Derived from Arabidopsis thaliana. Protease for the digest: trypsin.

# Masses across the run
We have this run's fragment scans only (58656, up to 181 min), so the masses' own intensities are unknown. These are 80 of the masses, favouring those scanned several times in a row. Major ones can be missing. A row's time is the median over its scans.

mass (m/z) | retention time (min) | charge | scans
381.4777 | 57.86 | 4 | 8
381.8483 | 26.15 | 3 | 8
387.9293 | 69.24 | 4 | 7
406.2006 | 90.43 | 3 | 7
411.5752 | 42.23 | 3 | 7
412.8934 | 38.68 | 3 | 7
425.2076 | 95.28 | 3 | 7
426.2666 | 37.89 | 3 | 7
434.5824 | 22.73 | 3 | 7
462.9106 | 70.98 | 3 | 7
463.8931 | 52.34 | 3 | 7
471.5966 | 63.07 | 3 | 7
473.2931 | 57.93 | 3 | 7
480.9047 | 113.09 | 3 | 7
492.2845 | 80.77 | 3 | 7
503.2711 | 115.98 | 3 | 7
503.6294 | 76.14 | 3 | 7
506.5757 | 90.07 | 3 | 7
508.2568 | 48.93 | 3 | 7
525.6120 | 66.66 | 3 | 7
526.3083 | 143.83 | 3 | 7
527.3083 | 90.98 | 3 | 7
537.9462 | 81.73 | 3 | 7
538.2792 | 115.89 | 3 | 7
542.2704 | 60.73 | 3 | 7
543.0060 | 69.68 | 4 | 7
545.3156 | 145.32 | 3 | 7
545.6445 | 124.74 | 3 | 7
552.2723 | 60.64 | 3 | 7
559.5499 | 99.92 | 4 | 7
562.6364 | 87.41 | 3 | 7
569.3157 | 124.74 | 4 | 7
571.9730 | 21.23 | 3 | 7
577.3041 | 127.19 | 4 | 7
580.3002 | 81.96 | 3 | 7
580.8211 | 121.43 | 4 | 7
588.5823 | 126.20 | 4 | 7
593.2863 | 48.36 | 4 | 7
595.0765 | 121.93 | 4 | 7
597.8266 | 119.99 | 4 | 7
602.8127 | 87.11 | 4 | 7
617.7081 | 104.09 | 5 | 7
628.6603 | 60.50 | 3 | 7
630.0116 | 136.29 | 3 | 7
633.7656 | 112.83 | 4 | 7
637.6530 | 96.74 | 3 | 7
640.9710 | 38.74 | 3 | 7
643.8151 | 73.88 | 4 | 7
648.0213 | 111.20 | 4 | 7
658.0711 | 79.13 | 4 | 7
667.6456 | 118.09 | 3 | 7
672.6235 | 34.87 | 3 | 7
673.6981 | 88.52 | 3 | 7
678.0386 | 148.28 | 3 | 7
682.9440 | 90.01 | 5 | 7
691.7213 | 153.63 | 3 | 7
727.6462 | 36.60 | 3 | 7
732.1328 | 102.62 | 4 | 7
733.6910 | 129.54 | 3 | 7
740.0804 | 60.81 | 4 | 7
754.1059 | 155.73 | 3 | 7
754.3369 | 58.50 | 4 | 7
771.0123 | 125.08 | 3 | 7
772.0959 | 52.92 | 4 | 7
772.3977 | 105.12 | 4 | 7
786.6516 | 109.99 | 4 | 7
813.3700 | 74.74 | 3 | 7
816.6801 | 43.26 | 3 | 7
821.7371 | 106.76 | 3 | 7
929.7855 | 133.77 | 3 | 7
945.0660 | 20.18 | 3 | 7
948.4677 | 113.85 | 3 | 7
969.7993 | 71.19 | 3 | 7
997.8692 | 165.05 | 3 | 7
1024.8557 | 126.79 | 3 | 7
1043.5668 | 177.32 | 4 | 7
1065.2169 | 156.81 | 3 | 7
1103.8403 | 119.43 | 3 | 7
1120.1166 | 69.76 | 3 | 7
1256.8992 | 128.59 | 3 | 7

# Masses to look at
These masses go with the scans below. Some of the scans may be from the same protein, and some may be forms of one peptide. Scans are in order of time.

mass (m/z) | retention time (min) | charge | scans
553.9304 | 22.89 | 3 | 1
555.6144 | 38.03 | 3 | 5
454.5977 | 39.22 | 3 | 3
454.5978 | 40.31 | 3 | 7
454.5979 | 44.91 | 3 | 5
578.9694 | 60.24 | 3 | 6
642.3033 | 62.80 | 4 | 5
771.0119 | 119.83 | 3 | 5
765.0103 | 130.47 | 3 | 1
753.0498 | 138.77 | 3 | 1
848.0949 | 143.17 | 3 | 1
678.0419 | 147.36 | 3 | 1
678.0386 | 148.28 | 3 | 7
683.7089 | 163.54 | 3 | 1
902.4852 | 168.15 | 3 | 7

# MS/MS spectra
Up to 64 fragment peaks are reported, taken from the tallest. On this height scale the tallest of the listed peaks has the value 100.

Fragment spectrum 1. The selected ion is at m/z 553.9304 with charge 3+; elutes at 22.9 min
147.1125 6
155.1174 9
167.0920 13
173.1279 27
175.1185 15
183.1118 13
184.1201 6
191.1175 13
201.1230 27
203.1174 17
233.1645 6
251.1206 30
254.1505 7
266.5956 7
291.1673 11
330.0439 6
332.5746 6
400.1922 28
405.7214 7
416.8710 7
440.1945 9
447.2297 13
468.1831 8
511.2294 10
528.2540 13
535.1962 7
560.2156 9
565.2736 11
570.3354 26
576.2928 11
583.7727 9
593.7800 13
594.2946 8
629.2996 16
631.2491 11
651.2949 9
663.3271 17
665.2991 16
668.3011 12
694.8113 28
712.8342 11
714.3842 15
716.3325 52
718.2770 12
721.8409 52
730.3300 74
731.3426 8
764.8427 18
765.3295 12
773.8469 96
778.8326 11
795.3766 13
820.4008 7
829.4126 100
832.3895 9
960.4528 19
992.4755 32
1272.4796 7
Best candidate: LSASDGHYISTQGE(-h2o)GR [strong]
From: Transducin/WD40 repeat-like superfamily protein (AN1_LOCUS15418, A0A654FHP1)
What each peak is:
* 175.1185 = y1 +R
* 400.1922 = y4 +GE(-h2o)G
* 528.2540 = y5 +Q
* 629.2996 = y6 +T
* 716.3325 = y7 +S
* 829.4126 = y8 +I
* 992.4755 = y9 +Y
* 565.2736 = y10^2+ +H
* 593.7800 = y11^2+ +G
* 651.2949 = y12^2+ +D
* 694.8113 = y13^2+ +S
* 730.3300 = y14^2+ +A
* 773.8469 = y15^2+ +S
* 201.1230 = b2 +LS
* 668.3011 = b7
* 511.2294 = y5-17
* 764.8427 = y15-18^2+
* 765.3295 = y15-17^2+
* 183.1118 = b2-18
* 254.1505 = b3-18
* 173.1279 = a2

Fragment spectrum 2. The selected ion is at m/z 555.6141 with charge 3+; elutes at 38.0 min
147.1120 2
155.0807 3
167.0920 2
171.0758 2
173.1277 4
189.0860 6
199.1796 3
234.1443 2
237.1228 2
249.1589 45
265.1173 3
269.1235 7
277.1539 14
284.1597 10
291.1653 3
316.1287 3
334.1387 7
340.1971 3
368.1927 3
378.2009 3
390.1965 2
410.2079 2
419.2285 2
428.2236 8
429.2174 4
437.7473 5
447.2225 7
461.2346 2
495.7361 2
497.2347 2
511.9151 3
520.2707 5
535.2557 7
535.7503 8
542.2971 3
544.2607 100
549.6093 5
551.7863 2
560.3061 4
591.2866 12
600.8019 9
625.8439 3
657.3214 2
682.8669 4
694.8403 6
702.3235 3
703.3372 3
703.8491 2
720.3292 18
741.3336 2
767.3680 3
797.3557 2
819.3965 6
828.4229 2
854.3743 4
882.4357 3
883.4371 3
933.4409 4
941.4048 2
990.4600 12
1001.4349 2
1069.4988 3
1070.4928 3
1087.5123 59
Best candidate: LYTSIPGNVEYH(cam)SK [moderate]
From: Transducin/WD40 repeat-like superfamily protein (AN1_LOCUS15418, A0A654FHP1), if the peptide is right
What each peak is:
* 147.1120 = y1 +K
* 234.1443 = y2 +S
* 428.2236 = y3 +H(cam)
* 591.2866 = y4 +Y
* 720.3292 = y5 +E
* 819.3965 = y6 +V
* 933.4409 = y7 +N
* 990.4600 = y8 +G
* 495.7361 = y8^2+
* 1087.5123 = y9 +P
* 544.2607 = y9^2+
* 600.8019 = y10^2+ +I
* 694.8403 = y12^2+ +TS
* 277.1539 = b2 +LY
* 378.2009 = b3 +T
* 702.3235 = y5-18
* 1069.4988 = y9-18
* 1070.4928 = y9-17
* 535.2557 = y9-18^2+
* 535.7503 = y9-17^2+
* 767.3680 = y13-18^2+
* 447.2225 = b4-18
* 560.3061 = b5-18
* 828.4229 = b8-18
* 249.1589 = a2
* 549.6093 = precursor-18^3+
* 155.0807 = PG internal
* 171.0758 = TS-18 internal
* 189.0860 = TS internal
* 237.1228 = YT-28 internal
* 265.1173 = YT internal
* 269.1235 = PGN internal
* 368.1927 = PGNV internal
* 497.2347 = PGNVE internal

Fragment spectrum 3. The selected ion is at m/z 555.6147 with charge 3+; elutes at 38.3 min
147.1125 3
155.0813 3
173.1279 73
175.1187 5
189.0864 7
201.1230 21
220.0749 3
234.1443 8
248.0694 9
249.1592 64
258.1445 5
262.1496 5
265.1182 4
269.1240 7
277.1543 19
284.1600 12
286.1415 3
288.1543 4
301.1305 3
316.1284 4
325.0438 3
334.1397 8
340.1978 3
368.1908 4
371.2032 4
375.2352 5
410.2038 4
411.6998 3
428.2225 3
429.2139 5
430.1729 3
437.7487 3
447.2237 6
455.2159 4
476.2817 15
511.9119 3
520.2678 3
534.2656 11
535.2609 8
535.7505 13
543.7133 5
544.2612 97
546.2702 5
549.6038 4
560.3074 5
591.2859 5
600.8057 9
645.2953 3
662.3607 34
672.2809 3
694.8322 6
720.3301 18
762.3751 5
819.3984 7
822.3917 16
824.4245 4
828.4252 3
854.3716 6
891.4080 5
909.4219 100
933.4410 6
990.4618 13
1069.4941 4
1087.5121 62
Best candidate: LYTSIPGNVE(cam)YHSK [very weak] / LYTSIPGNVEYH(cam)SK [very weak]
From: Transducin/WD40 repeat-like superfamily protein (AN1_LOCUS15418, A0A654FHP1), if the peptide is right
What each peak is under the best match:
* 147.1125 = y1 +K
* 234.1443 = y2 +S
* 371.2032 = y3 +H
* 534.2656 = y4 +Y
* 720.3301 = y5 +E(cam)
* 819.3984 = y6 +V
* 410.2038 = y6^2+
* 933.4410 = y7 +N
* 990.4618 = y8 +G
* 1087.5121 = y9 +P
* 544.2612 = y9^2+
* 600.8057 = y10^2+ +I
* 277.1543 = b2 +LY
* 535.2609 = y9-18^2+
* 535.7505 = y9-17^2+
* 447.2237 = b4-18
* 560.3074 = b5-18
* 828.4252 = b8-18
* 249.1592 = a2
* 155.0813 = PG internal
* 173.1279 = SI-28 internal
* 189.0864 = TS internal
* 201.1230 = SI internal
* 258.1445 = VE(cam)-28 internal
* 265.1182 = YT internal
* 269.1240 = PGN internal
* 286.1415 = VE(cam) internal
* 301.1305 = YH internal
* 368.1908 = PGNV internal

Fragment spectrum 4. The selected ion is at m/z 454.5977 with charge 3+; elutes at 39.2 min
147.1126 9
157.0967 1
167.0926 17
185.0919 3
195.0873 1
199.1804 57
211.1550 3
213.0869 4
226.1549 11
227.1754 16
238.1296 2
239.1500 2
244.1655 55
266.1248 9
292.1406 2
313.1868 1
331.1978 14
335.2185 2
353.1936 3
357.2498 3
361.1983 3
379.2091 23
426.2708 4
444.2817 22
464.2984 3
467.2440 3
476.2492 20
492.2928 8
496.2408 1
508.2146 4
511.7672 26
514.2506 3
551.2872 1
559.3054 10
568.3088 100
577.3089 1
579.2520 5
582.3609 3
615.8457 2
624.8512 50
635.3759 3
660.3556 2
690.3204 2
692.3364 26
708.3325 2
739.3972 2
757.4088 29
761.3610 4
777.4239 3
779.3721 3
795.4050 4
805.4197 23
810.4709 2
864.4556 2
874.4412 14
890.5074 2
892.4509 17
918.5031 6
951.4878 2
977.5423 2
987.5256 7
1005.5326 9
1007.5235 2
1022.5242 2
Best candidate: LLLAH(cam)PTDISPK [strong]
From: Transducin/WD40 repeat-like superfamily protein (AN1_LOCUS15418, A0A654FHP1)
What each peak is:
* 147.1126 = y1 +K
* 244.1655 = y2 +P
* 331.1978 = y3 +S
* 444.2817 = y4 +I
* 559.3054 = y5 +D
* 660.3556 = y6 +T
* 757.4088 = y7 +P
* 379.2091 = y7^2+
* 951.4878 = y8 +H(cam)
* 476.2492 = y8^2+
* 1022.5242 = y9 +A
* 511.7672 = y9^2+
* 568.3088 = y10^2+ +L
* 624.8512 = y11^2+ +L
* 227.1754 = b2 +LL
* 918.5031 = b8
* 226.1549 = y2-18
* 313.1868 = y3-18
* 157.0967 = y3-18^2+
* 426.2708 = y4-18
* 739.3972 = y7-18
* 467.2440 = y8-18^2+
* 615.8457 = y11-18^2+
* 199.1804 = a2
* 890.5074 = a8
* 185.0919 = SP internal
* 238.1296 = AH(cam)-28 internal
* 266.1248 = AH(cam) internal
* 292.1406 = H(cam)P internal
* 492.2928 = LLAH(cam) internal
* 508.2146 = H(cam)PTD internal
* 514.2506 = PTDIS internal

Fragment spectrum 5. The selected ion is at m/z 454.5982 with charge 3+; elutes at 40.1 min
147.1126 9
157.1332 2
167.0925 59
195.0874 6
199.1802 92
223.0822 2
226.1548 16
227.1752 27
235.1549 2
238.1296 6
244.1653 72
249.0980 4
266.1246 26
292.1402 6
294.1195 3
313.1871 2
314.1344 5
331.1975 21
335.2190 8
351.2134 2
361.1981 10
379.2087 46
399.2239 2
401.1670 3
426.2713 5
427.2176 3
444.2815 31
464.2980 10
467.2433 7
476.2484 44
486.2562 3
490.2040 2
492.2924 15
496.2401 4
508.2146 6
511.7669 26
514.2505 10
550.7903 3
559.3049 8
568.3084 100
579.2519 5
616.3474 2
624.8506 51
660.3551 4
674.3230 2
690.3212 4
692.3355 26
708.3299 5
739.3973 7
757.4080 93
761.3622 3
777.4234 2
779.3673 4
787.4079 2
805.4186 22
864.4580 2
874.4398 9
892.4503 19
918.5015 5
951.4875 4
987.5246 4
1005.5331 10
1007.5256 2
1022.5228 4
The same precursor as scan 4. Recurring here: that scan's y7, y7^2+, y8, y8^2+, y9, y9^2+, y10^2+ and y11^2+.
Best candidate: LLLAH(cam)PTDISPK [strong]
From: Transducin/WD40 repeat-like superfamily protein (AN1_LOCUS15418, A0A654FHP1)
What each peak is:
* 147.1126 = y1 +K
* 244.1653 = y2 +P
* 331.1975 = y3 +S
* 444.2815 = y4 +I
* 559.3049 = y5 +D
* 660.3551 = y6 +T
* 757.4080 = y7 +P
* 379.2087 = y7^2+
* 951.4875 = y8 +H(cam)
* 476.2484 = y8^2+
* 1022.5228 = y9 +A
* 511.7669 = y9^2+
* 568.3084 = y10^2+ +L
* 624.8506 = y11^2+ +L
* 227.1752 = b2 +LL
* 918.5015 = b8
* 226.1548 = y2-18
* 313.1871 = y3-18
* 426.2713 = y4-18
* 739.3973 = y7-18
* 467.2433 = y8-18^2+
* 199.1802 = a2
* 238.1296 = AH(cam)-28 internal
* 266.1246 = AH(cam) internal
* 292.1402 = H(cam)P internal
* 314.1344 = PTD internal
* 427.2176 = PTDI internal
* 492.2924 = LLAH(cam) internal
* 508.2146 = H(cam)PTD internal
* 514.2505 = PTDIS internal

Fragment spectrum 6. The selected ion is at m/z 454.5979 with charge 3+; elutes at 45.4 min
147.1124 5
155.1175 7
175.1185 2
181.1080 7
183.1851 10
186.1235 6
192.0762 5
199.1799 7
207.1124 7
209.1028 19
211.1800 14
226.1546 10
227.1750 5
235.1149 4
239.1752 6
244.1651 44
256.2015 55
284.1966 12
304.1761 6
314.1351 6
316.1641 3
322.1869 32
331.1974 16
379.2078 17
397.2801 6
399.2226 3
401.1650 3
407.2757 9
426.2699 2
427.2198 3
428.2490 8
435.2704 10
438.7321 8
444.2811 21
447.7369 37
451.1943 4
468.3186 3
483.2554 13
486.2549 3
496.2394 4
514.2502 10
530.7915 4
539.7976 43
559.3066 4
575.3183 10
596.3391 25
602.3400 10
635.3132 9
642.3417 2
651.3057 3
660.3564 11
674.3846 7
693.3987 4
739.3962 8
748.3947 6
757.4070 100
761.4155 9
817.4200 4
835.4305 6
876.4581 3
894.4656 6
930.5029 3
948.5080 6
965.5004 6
The same precursor as scan 4, but 6 min later. A modification may sit on another residue here, which would move the fragments between the two sites. The peaks in common include scan 4's y1, y2, y3, y4, y5, y6, y7 and y7^2+.
Best candidate: (cam)-LLLAHPTDISPK [strong]
From: Transducin/WD40 repeat-like superfamily protein (AN1_LOCUS15418, A0A654FHP1)
What each peak is:
* 147.1124 = y1 +K
* 244.1651 = y2 +P
* 331.1974 = y3 +S
* 444.2811 = y4 +I
* 559.3066 = y5 +D
* 660.3564 = y6 +T
* 757.4070 = y7 +P
* 379.2078 = y7^2+
* 894.4656 = y8 +H
* 447.7369 = y8^2+
* 965.5004 = y9 +A
* 483.2554 = y9^2+
* 539.7976 = y10^2+ +L
* 596.3391 = y11^2+ +L
* 284.1966 = b2 +(cam)-LL
* 397.2801 = b3 +L
* 468.3186 = b4 +A
* 226.1546 = y2-18
* 426.2699 = y4-18
* 642.3417 = y6-18
* 739.3962 = y7-18
* 876.4581 = y8-18
* 438.7321 = y8-18^2+
* 530.7915 = y10-18^2+
* 256.2015 = a2
* 181.1080 = AH-28 internal
* 199.1799 = LL-28 internal
* 209.1028 = AH internal
* 227.1750 = LL internal
* 314.1351 = PTD internal
* 322.1869 = LAH internal
* 427.2198 = PTDI internal
* 435.2704 = LLAH internal
* 451.1943 = HPTD internal
* 514.2502 = PTDIS internal

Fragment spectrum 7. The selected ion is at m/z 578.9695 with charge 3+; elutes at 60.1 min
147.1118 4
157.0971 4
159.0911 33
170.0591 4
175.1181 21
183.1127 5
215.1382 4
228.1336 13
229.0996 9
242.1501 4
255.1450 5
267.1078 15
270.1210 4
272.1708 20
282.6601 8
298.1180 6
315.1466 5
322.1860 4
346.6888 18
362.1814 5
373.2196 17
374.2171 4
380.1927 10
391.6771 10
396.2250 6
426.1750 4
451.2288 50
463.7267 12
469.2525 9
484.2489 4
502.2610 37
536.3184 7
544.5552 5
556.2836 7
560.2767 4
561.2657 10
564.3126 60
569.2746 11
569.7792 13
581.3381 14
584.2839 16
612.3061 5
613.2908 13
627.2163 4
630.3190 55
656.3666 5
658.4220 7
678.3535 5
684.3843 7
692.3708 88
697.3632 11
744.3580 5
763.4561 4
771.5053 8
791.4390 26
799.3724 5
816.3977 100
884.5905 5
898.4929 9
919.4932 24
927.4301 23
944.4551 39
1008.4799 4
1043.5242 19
Best candidate: HEIALQVQWQETPR [very strong]
From: Transducin/WD40 repeat-like superfamily protein (AN1_LOCUS15418, A0A654FHP1)
What each peak is:
* 175.1181 = y1 +R
* 272.1708 = y2 +P
* 373.2196 = y3 +T
* 502.2610 = y4 +E
* 630.3190 = y5 +Q
* 816.3977 = y6 +W
* 944.4551 = y7 +Q
* 1043.5242 = y8 +V
* 678.3535 = y11^2+ +ALQ
* 267.1078 = b2 +HE
* 380.1927 = b3 +I
* 451.2288 = b4 +A
* 564.3126 = b5 +L
* 282.6601 = b5^2+
* 692.3708 = b6 +Q
* 346.6888 = b6^2+
* 791.4390 = b7 +V
* 396.2250 = b7^2+
* 919.4932 = b8 +Q
* 255.1450 = y2-17
* 484.2489 = y4-18
* 612.3061 = y5-18
* 613.2908 = y5-17
* 799.3724 = y6-17
* 927.4301 = y7-17
* 463.7267 = y7-18^2+
* 362.1814 = b3-18
* 536.3184 = a5
* 228.1336 = QV internal
* 242.1501 = LQ internal
* 315.1466 = QW internal
* 159.0911 = imm. W

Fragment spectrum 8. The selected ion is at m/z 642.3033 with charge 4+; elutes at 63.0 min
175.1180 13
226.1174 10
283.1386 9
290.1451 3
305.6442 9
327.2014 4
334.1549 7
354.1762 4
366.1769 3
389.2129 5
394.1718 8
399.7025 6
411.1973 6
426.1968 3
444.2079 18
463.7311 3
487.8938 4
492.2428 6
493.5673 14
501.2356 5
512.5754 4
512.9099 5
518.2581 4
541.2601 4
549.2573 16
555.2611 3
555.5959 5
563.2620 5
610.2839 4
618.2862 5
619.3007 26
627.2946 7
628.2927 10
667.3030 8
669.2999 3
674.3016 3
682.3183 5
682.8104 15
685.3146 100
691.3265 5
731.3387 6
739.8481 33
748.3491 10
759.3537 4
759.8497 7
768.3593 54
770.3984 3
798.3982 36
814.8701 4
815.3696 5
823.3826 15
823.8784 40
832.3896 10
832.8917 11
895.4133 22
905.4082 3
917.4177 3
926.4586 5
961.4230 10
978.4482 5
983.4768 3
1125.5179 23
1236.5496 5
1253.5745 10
Best candidate: not identified

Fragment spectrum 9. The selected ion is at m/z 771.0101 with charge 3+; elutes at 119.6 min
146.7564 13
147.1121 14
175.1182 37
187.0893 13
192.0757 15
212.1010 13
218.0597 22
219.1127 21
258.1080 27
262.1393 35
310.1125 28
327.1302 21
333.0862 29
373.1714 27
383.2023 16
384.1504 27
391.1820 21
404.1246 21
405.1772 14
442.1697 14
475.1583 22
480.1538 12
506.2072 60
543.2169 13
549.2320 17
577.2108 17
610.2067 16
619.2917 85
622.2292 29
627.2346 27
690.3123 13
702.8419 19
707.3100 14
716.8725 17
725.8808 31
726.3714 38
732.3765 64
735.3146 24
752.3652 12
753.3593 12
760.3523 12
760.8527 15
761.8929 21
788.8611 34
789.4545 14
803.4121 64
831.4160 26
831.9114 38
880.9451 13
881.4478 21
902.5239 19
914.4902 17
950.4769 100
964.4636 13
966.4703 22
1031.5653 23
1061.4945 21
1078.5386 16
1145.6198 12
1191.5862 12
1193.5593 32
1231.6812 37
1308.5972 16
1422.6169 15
Best candidate: GC(cam)DAAFIGPNDDQFAILDEDK [very strong]
From: Transducin/WD40 repeat-like superfamily protein (AN1_LOCUS15418, A0A654FHP1)
What each peak is:
* 147.1121 = y1 +K
* 262.1393 = y2 +D
* 391.1820 = y3 +E
* 506.2072 = y4 +D
* 619.2917 = y5 +L
* 732.3765 = y6 +I
* 803.4121 = y7 +A
* 950.4769 = y8 +F
* 1078.5386 = y9 +Q
* 1193.5593 = y10 +D
* 1308.5972 = y11 +D
* 1422.6169 = y12 +N
* 760.3523 = y13^2+ +P
* 788.8611 = y14^2+ +G
* 218.0597 = b2 +GC(cam)
* 333.0862 = b3 +D
* 404.1246 = b4 +A
* 475.1583 = b5 +A
* 622.2292 = b6 +F
* 735.3146 = b7 +I
* 373.1714 = y3-18
* 187.0893 = y3-18^2+
* 1061.4945 = y9-17
* 212.1010 = PN internal
* 219.1127 = AF internal
* 258.1080 = DAA internal
* 327.1302 = PND internal
* 384.1504 = GPND internal
* 405.1772 = DAAF internal
* 760.8527 = y13^2+ isotope

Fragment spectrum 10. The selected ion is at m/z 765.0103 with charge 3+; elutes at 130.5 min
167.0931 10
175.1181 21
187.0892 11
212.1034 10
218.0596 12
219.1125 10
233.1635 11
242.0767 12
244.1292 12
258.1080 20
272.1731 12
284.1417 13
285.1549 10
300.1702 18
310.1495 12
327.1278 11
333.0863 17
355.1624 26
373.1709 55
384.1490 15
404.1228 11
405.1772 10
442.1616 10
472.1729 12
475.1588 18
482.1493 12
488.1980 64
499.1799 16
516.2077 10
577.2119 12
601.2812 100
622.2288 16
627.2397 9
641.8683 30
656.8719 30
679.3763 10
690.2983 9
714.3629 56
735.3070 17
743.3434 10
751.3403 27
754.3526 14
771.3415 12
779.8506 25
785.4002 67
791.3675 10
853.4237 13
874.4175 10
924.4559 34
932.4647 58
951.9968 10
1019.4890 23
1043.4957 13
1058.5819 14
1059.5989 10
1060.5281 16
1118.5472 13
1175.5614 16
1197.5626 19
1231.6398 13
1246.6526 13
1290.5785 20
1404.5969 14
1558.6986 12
Against scan 9, the neutral mass is about 18.00 Da lighter. Shared peaks include that scan's b2, b3, b4, b5, b6 and b7. Shifted by that mass: that scan's y4 to 488.1980, y5 to 601.2812, y6 to 714.3629, y7 to 785.4002, y8 to 932.4647.
Best candidate: GC(cam)DAAFIGPNDDQFAILDED(-h2o)K [moderate] / GC(cam)DAAFIGPNDDQFAILDE(-h2o)DK [very weak]
From: Transducin/WD40 repeat-like superfamily protein (AN1_LOCUS15418, A0A654FHP1)
What each peak is under the best match:
* 244.1292 = y2 +D(-h2o)K
* 373.1709 = y3 +E
* 187.0892 = y3^2+
* 488.1980 = y4 +D
* 601.2812 = y5 +L
* 714.3629 = y6 +I
* 785.4002 = y7 +A
* 932.4647 = y8 +F
* 1060.5281 = y9 +Q
* 1175.5614 = y10 +D
* 1290.5785 = y11 +D
* 751.3403 = y13^2+ +PN
* 1558.6986 = y14 +G
* 779.8506 = y14^2+
* 218.0596 = b2 +GC(cam)
* 333.0863 = b3 +D
* 404.1228 = b4 +A
* 475.1588 = b5 +A
* 622.2288 = b6 +F
* 735.3070 = b7 +I
* 355.1624 = y3-18
* 1043.4957 = y9-17
* 771.3415 = y14-17^2+
* 212.1034 = PN internal
* 219.1125 = AF internal
* 258.1080 = DAA internal
* 327.1278 = PND internal
* 384.1490 = GPND internal
* 405.1772 = DAAF internal

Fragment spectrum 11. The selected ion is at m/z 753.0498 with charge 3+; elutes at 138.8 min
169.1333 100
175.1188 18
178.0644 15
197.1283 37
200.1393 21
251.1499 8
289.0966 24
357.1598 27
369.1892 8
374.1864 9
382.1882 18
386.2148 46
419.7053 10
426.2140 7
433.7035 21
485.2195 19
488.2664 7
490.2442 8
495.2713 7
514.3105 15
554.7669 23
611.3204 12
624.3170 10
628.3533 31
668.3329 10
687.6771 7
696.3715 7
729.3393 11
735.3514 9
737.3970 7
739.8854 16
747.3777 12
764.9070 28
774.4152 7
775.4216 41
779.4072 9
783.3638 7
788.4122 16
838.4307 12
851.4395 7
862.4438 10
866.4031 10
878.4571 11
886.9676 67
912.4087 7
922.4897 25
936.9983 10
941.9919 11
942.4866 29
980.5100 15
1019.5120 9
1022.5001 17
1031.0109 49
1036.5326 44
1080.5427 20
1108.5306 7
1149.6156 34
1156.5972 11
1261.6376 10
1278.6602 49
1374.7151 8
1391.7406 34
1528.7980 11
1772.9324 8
Best candidate: PVC(cam)QPFHLELNFFNKPNR [very strong]
From: Transducin/WD40 repeat-like superfamily protein (AN1_LOCUS15418, A0A654FHP1)
What each peak is:
* 175.1188 = y1 +R
* 386.2148 = y3 +PN
* 514.3105 = y4 +K
* 628.3533 = y5 +N
* 775.4216 = y6 +F
* 922.4897 = y7 +F
* 1036.5326 = y8 +N
* 1149.6156 = y9 +L
* 1278.6602 = y10 +E
* 1391.7406 = y11 +L
* 696.3715 = y11^2+
* 1528.7980 = y12 +H
* 764.9070 = y12^2+
* 838.4307 = y13^2+ +F
* 1772.9324 = y14 +P
* 886.9676 = y14^2+
* 1031.0109 = y16^2+ +C(cam)Q
* 687.6771 = y16^3+
* 1080.5427 = y17^2+ +V
* 197.1283 = b2 +PV
* 357.1598 = b3 +C(cam)
* 485.2195 = b4 +Q
* 729.3393 = b6 +PF
* 866.4031 = b7 +H
* 433.7035 = b7^2+
* 490.2442 = b8^2+ +L
* 1108.5306 = b9 +E
* 554.7669 = b9^2+
* 668.3329 = b11^2+ +LN
* 369.1892 = y3-17
* 611.3204 = y5-17
* 1019.5120 = y8-17
* 1261.6376 = y10-17
* 1374.7151 = y11-17
* 878.4571 = y14-17^2+
* 941.9919 = y15-18^2+
* 942.4866 = y15-17^2+
* 1022.5001 = y16-17^2+
* 169.1333 = a2
* 747.3777 = precursor-17^3+
* 251.1499 = HL internal
* 289.0966 = C(cam)Q internal
* 382.1882 = PFH internal
* 495.2713 = PFHL internal
* 624.3170 = PFHLE internal
* 737.3970 = PFHLEL internal

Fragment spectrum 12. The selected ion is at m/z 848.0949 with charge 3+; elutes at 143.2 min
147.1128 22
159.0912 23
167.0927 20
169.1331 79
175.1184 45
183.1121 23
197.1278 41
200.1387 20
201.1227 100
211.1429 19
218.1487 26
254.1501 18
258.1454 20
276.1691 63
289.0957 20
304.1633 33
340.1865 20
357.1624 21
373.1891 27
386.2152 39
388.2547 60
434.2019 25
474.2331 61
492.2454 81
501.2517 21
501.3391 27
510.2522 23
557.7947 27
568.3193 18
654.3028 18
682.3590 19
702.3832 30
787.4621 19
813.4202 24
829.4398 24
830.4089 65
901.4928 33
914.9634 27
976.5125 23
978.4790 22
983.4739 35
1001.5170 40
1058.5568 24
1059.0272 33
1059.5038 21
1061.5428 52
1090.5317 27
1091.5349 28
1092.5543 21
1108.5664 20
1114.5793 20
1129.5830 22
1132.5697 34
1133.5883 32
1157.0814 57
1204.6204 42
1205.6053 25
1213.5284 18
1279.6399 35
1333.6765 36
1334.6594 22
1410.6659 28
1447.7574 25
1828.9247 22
Best candidate: (cam)-VFSTPIESTLMFAC(cam)NGTQIGLAK [moderate]
From: Transducin/WD40 repeat-like superfamily protein (AN1_LOCUS15418, A0A654FHP1), if the peptide is right
What each peak is:
* 147.1128 = y1 +K
* 218.1487 = y2 +A
* 388.2547 = y4 +GL
* 501.3391 = y5 +I
* 787.4621 = y8 +GTQ
* 901.4928 = y9 +N
* 1061.5428 = y10 +C(cam)
* 1279.6399 = y12 +FA
* 1410.6659 = y13 +M
* 304.1633 = b2 +(cam)-VF
* 492.2454 = b4 +ST
* 702.3832 = b6 +PI
* 1132.5697 = b10
* 200.1387 = y2-18
* 201.1227 = y2-17
* 557.7947 = y11-18^2+
* 373.1891 = b3-18
* 474.2331 = b4-18
* 813.4202 = b7-18
* 1114.5793 = b10-18
* 276.1691 = a2
* 340.1865 = PIE internal

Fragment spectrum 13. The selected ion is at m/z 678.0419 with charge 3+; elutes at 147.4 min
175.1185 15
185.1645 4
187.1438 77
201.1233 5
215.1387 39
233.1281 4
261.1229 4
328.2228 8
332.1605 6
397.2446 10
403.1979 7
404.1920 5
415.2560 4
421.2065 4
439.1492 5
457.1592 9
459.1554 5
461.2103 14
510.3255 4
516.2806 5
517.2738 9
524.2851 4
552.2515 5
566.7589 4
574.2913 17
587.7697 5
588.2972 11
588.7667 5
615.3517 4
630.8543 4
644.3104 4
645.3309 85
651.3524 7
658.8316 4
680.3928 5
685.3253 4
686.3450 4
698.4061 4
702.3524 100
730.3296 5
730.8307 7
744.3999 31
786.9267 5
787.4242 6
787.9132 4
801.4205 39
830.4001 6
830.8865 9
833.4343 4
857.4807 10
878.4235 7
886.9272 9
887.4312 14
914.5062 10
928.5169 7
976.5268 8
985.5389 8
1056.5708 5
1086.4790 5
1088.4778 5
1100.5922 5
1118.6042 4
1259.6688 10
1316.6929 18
Best candidate: TILSISTPYAALVGALND(cam)R [moderate]
From: Transducin/WD40 repeat-like superfamily protein (AN1_LOCUS15418, A0A654FHP1), if the peptide is right
What each peak is:
* 175.1185 = y1 +R
* 461.2103 = y3 +ND(cam)
* 574.2913 = y4 +L
* 645.3309 = y5 +A
* 702.3524 = y6 +G
* 801.4205 = y7 +V
* 914.5062 = y8 +L
* 985.5389 = y9 +A
* 1056.5708 = y10 +A
* 1316.6929 = y12 +PY
* 215.1387 = b2 +TI
* 328.2228 = b3 +L
* 415.2560 = b4 +S
* 976.5268 = b9
* 1118.6042 = b11 +AA
* 685.3253 = y6-17
* 397.2446 = b4-18
* 510.3255 = b5-18
* 698.4061 = b7-18
* 1100.5922 = b11-18
* 187.1438 = a2
* 201.1233 = LS internal
* 233.1281 = PY-28 internal
* 261.1229 = PY internal
* 332.1605 = PYA internal
* 403.1979 = PYAA internal
* 516.2806 = PYAAL internal
* 615.3517 = PYAALV internal

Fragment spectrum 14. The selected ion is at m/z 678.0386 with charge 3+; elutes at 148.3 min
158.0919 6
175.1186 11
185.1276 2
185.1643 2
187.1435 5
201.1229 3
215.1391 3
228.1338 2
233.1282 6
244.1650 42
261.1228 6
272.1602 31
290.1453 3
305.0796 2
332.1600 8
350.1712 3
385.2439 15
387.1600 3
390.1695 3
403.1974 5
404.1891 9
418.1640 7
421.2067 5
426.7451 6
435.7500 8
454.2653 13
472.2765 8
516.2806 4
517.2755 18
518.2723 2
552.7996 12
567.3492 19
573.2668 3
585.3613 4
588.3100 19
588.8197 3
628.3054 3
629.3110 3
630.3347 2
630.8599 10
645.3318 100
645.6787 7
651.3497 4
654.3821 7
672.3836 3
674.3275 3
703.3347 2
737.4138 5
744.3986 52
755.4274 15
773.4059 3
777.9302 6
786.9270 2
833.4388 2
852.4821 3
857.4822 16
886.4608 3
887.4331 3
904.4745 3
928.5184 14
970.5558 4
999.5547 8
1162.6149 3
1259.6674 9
Best candidate: (cam)-TILSISTPYAALVGALNDR [moderate]
From: Transducin/WD40 repeat-like superfamily protein (AN1_LOCUS15418, A0A654FHP1), if the peptide is right
What each peak is:
* 175.1186 = y1 +R
* 290.1453 = y2 +D
* 404.1891 = y3 +N
* 517.2755 = y4 +L
* 588.3100 = y5 +A
* 645.3318 = y6 +G
* 744.3986 = y7 +V
* 857.4822 = y8 +L
* 928.5184 = y9 +A
* 999.5547 = y10 +A
* 1162.6149 = y11 +Y
* 1259.6674 = y12 +P
* 630.3347 = y12^2+
* 272.1602 = b2 +(cam)-TI
* 385.2439 = b3 +L
* 472.2765 = b4 +S
* 585.3613 = b5 +I
* 672.3836 = b6 +S
* 158.0919 = y1-17
* 387.1600 = y3-17
* 628.3054 = y6-17
* 454.2653 = b4-18
* 567.3492 = b5-18
* 654.3821 = b6-18
* 755.4274 = b7-18
* 852.4821 = b8-18
* 244.1650 = a2
* 185.1276 = AL internal
* 201.1229 = LS internal
* 228.1338 = LN internal
* 233.1282 = PY-28 internal
* 261.1228 = PY internal
* 332.1600 = PYA internal
* 403.1974 = PYAA internal
* 516.2806 = PYAAL internal

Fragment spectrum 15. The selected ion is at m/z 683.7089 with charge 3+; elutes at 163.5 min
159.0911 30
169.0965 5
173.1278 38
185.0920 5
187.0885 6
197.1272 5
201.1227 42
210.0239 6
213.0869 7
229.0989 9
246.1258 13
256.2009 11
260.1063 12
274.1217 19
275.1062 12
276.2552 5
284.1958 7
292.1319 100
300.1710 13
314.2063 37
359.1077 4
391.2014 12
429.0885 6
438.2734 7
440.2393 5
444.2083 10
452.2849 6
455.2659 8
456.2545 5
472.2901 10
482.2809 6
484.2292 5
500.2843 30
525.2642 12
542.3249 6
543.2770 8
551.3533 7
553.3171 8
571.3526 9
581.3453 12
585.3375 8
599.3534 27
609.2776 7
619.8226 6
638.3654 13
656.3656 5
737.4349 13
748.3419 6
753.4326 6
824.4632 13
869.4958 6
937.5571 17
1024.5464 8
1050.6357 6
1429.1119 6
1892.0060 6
Best candidate: SLLWVGPALLFSTTTAVC(cam)L [very strong]
From: Transducin/WD40 repeat-like superfamily protein (AN1_LOCUS15418, A0A654FHP1)
What each peak is:
* 292.1319 = y2 +C(cam)L
* 391.2014 = y3 +V
* 201.1227 = b2 +SL
* 314.2063 = b3 +L
* 500.2843 = b4 +W
* 599.3534 = b5 +V
* 656.3656 = b6 +G
* 753.4326 = b7 +P
* 824.4632 = b8 +A
* 937.5571 = b9 +L
* 1050.6357 = b10 +L
* 274.1217 = y2-18
* 482.2809 = b4-18
* 581.3453 = b5-18
* 638.3654 = b6-18
* 173.1278 = a2
* 472.2901 = a4
* 169.0965 = PA internal
* 260.1063 = VC(cam) internal
* 300.1710 = LW internal
* 159.0911 = imm. W

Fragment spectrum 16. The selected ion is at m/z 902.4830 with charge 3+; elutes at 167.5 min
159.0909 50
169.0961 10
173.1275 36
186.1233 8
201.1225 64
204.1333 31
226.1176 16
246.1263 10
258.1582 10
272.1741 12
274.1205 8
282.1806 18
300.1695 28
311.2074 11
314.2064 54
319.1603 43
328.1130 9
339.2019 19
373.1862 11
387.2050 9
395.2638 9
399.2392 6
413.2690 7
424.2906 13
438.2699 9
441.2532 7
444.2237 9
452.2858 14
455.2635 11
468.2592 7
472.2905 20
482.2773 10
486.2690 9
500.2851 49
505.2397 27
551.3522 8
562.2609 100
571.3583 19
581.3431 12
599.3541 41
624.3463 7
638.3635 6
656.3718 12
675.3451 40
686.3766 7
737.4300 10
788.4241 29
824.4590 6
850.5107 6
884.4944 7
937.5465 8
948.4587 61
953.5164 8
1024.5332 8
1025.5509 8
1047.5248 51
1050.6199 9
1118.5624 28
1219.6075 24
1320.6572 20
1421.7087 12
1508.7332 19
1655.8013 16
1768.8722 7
Compared with scan 15, the neutral mass is about 656.32 Da heavier. Shared peaks include scan 15's b2, b3, b4, b5, b6, b8, b9 and b10. Moved by the same mass: that scan's y2 to 948.4587 (y8 here), y3 to 1047.5248 (y9 here).
Best candidate: SLLWVGPALLFSTTTAVC(cam)LLGWDGK [very strong]
From: Transducin/WD40 repeat-like superfamily protein (AN1_LOCUS15418, A0A654FHP1)
What each peak is:
* 204.1333 = y2 +GK
* 319.1603 = y3 +D
* 505.2397 = y4 +W
* 562.2609 = y5 +G
* 675.3451 = y6 +L
* 788.4241 = y7 +L
* 948.4587 = y8 +C(cam)
* 1047.5248 = y9 +V
* 1118.5624 = y10 +A
* 1219.6075 = y11 +T
* 1320.6572 = y12 +T
* 1421.7087 = y13 +T
* 1508.7332 = y14 +S
* 1655.8013 = y15 +F
* 1768.8722 = y16 +L
* 201.1225 = b2 +SL
* 314.2064 = b3 +L
* 500.2851 = b4 +W
* 599.3541 = b5 +V
* 656.3718 = b6 +G
* 824.4590 = b8 +PA
* 937.5465 = b9 +L
* 1050.6199 = b10 +L
* 186.1233 = y2-18
* 482.2773 = b4-18
* 581.3431 = b5-18
* 638.3635 = b6-18
* 173.1275 = a2
* 472.2905 = a4
* 571.3583 = a5
* 169.0961 = PA internal
* 226.1176 = GPA internal
* 246.1263 = C(cam)L-28 internal
* 272.1741 = LW-28 internal
* 274.1205 = C(cam)L internal
* 282.1806 = PAL internal
* 300.1695 = LW internal
* 339.2019 = GPAL internal
* 373.1862 = VC(cam)L internal
* 387.2050 = C(cam)LL internal
* 395.2638 = PALL internal
* 399.2392 = LWV internal
* 444.2237 = AVC(cam)L internal
* 486.2690 = VC(cam)LL internal
* 159.0909 = imm. W

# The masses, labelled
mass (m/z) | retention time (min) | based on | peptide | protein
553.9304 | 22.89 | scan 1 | LSASDGHYISTQGE(-h2o)GR | Transducin/WD40 repeat-like superfamily protein (A0A654FHP1)
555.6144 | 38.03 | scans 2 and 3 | LYTSIPGNVEYH(cam)SK (uncertain) | Transducin/WD40 repeat-like superfamily protein (A0A654FHP1), if the peptide is right
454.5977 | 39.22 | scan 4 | LLLAH(cam)PTDISPK | Transducin/WD40 repeat-like superfamily protein (A0A654FHP1)
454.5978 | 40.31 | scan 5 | LLLAH(cam)PTDISPK | Transducin/WD40 repeat-like superfamily protein (A0A654FHP1)
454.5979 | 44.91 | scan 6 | (cam)-LLLAHPTDISPK | Transducin/WD40 repeat-like superfamily protein (A0A654FHP1)
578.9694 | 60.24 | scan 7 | HEIALQVQWQETPR | Transducin/WD40 repeat-like superfamily protein (A0A654FHP1)
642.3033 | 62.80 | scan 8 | no label | -
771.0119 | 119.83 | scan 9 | GC(cam)DAAFIGPNDDQFAILDEDK | Transducin/WD40 repeat-like superfamily protein (A0A654FHP1)
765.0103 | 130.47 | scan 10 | GC(cam)DAAFIGPNDDQFAILDED(-h2o)K (site uncertain) | Transducin/WD40 repeat-like superfamily protein (A0A654FHP1)
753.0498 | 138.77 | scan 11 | PVC(cam)QPFHLELNFFNKPNR | Transducin/WD40 repeat-like superfamily protein (A0A654FHP1)
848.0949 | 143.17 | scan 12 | (cam)-VFSTPIESTLMFAC(cam)NGTQIGLAK (uncertain) | Transducin/WD40 repeat-like superfamily protein (A0A654FHP1), if the peptide is right
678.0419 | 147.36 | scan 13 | TILSISTPYAALVGALND(cam)R (uncertain) | Transducin/WD40 repeat-like superfamily protein (A0A654FHP1), if the peptide is right
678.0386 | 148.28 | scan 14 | (cam)-TILSISTPYAALVGALNDR (uncertain) | Transducin/WD40 repeat-like superfamily protein (A0A654FHP1), if the peptide is right
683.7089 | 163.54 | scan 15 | SLLWVGPALLFSTTTAVC(cam)L | Transducin/WD40 repeat-like superfamily protein (A0A654FHP1)
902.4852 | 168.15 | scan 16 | SLLWVGPALLFSTTTAVC(cam)LLGWDGK | Transducin/WD40 repeat-like superfamily protein (A0A654FHP1)

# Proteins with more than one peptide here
- Scans 1, 4, 5, 6, 7, 9, 10, 11, 15 and 16: 7 peptides of Transducin/WD40 repeat-like superfamily protein (AN1_LOCUS15418, A0A654FHP1). These scans cover residues 448-465, 555-575, 655-670, 678-691, 707-731 and 753-764 of its 1584 residues. Scans 2, 3, 12, 13 and 14 may belong here too.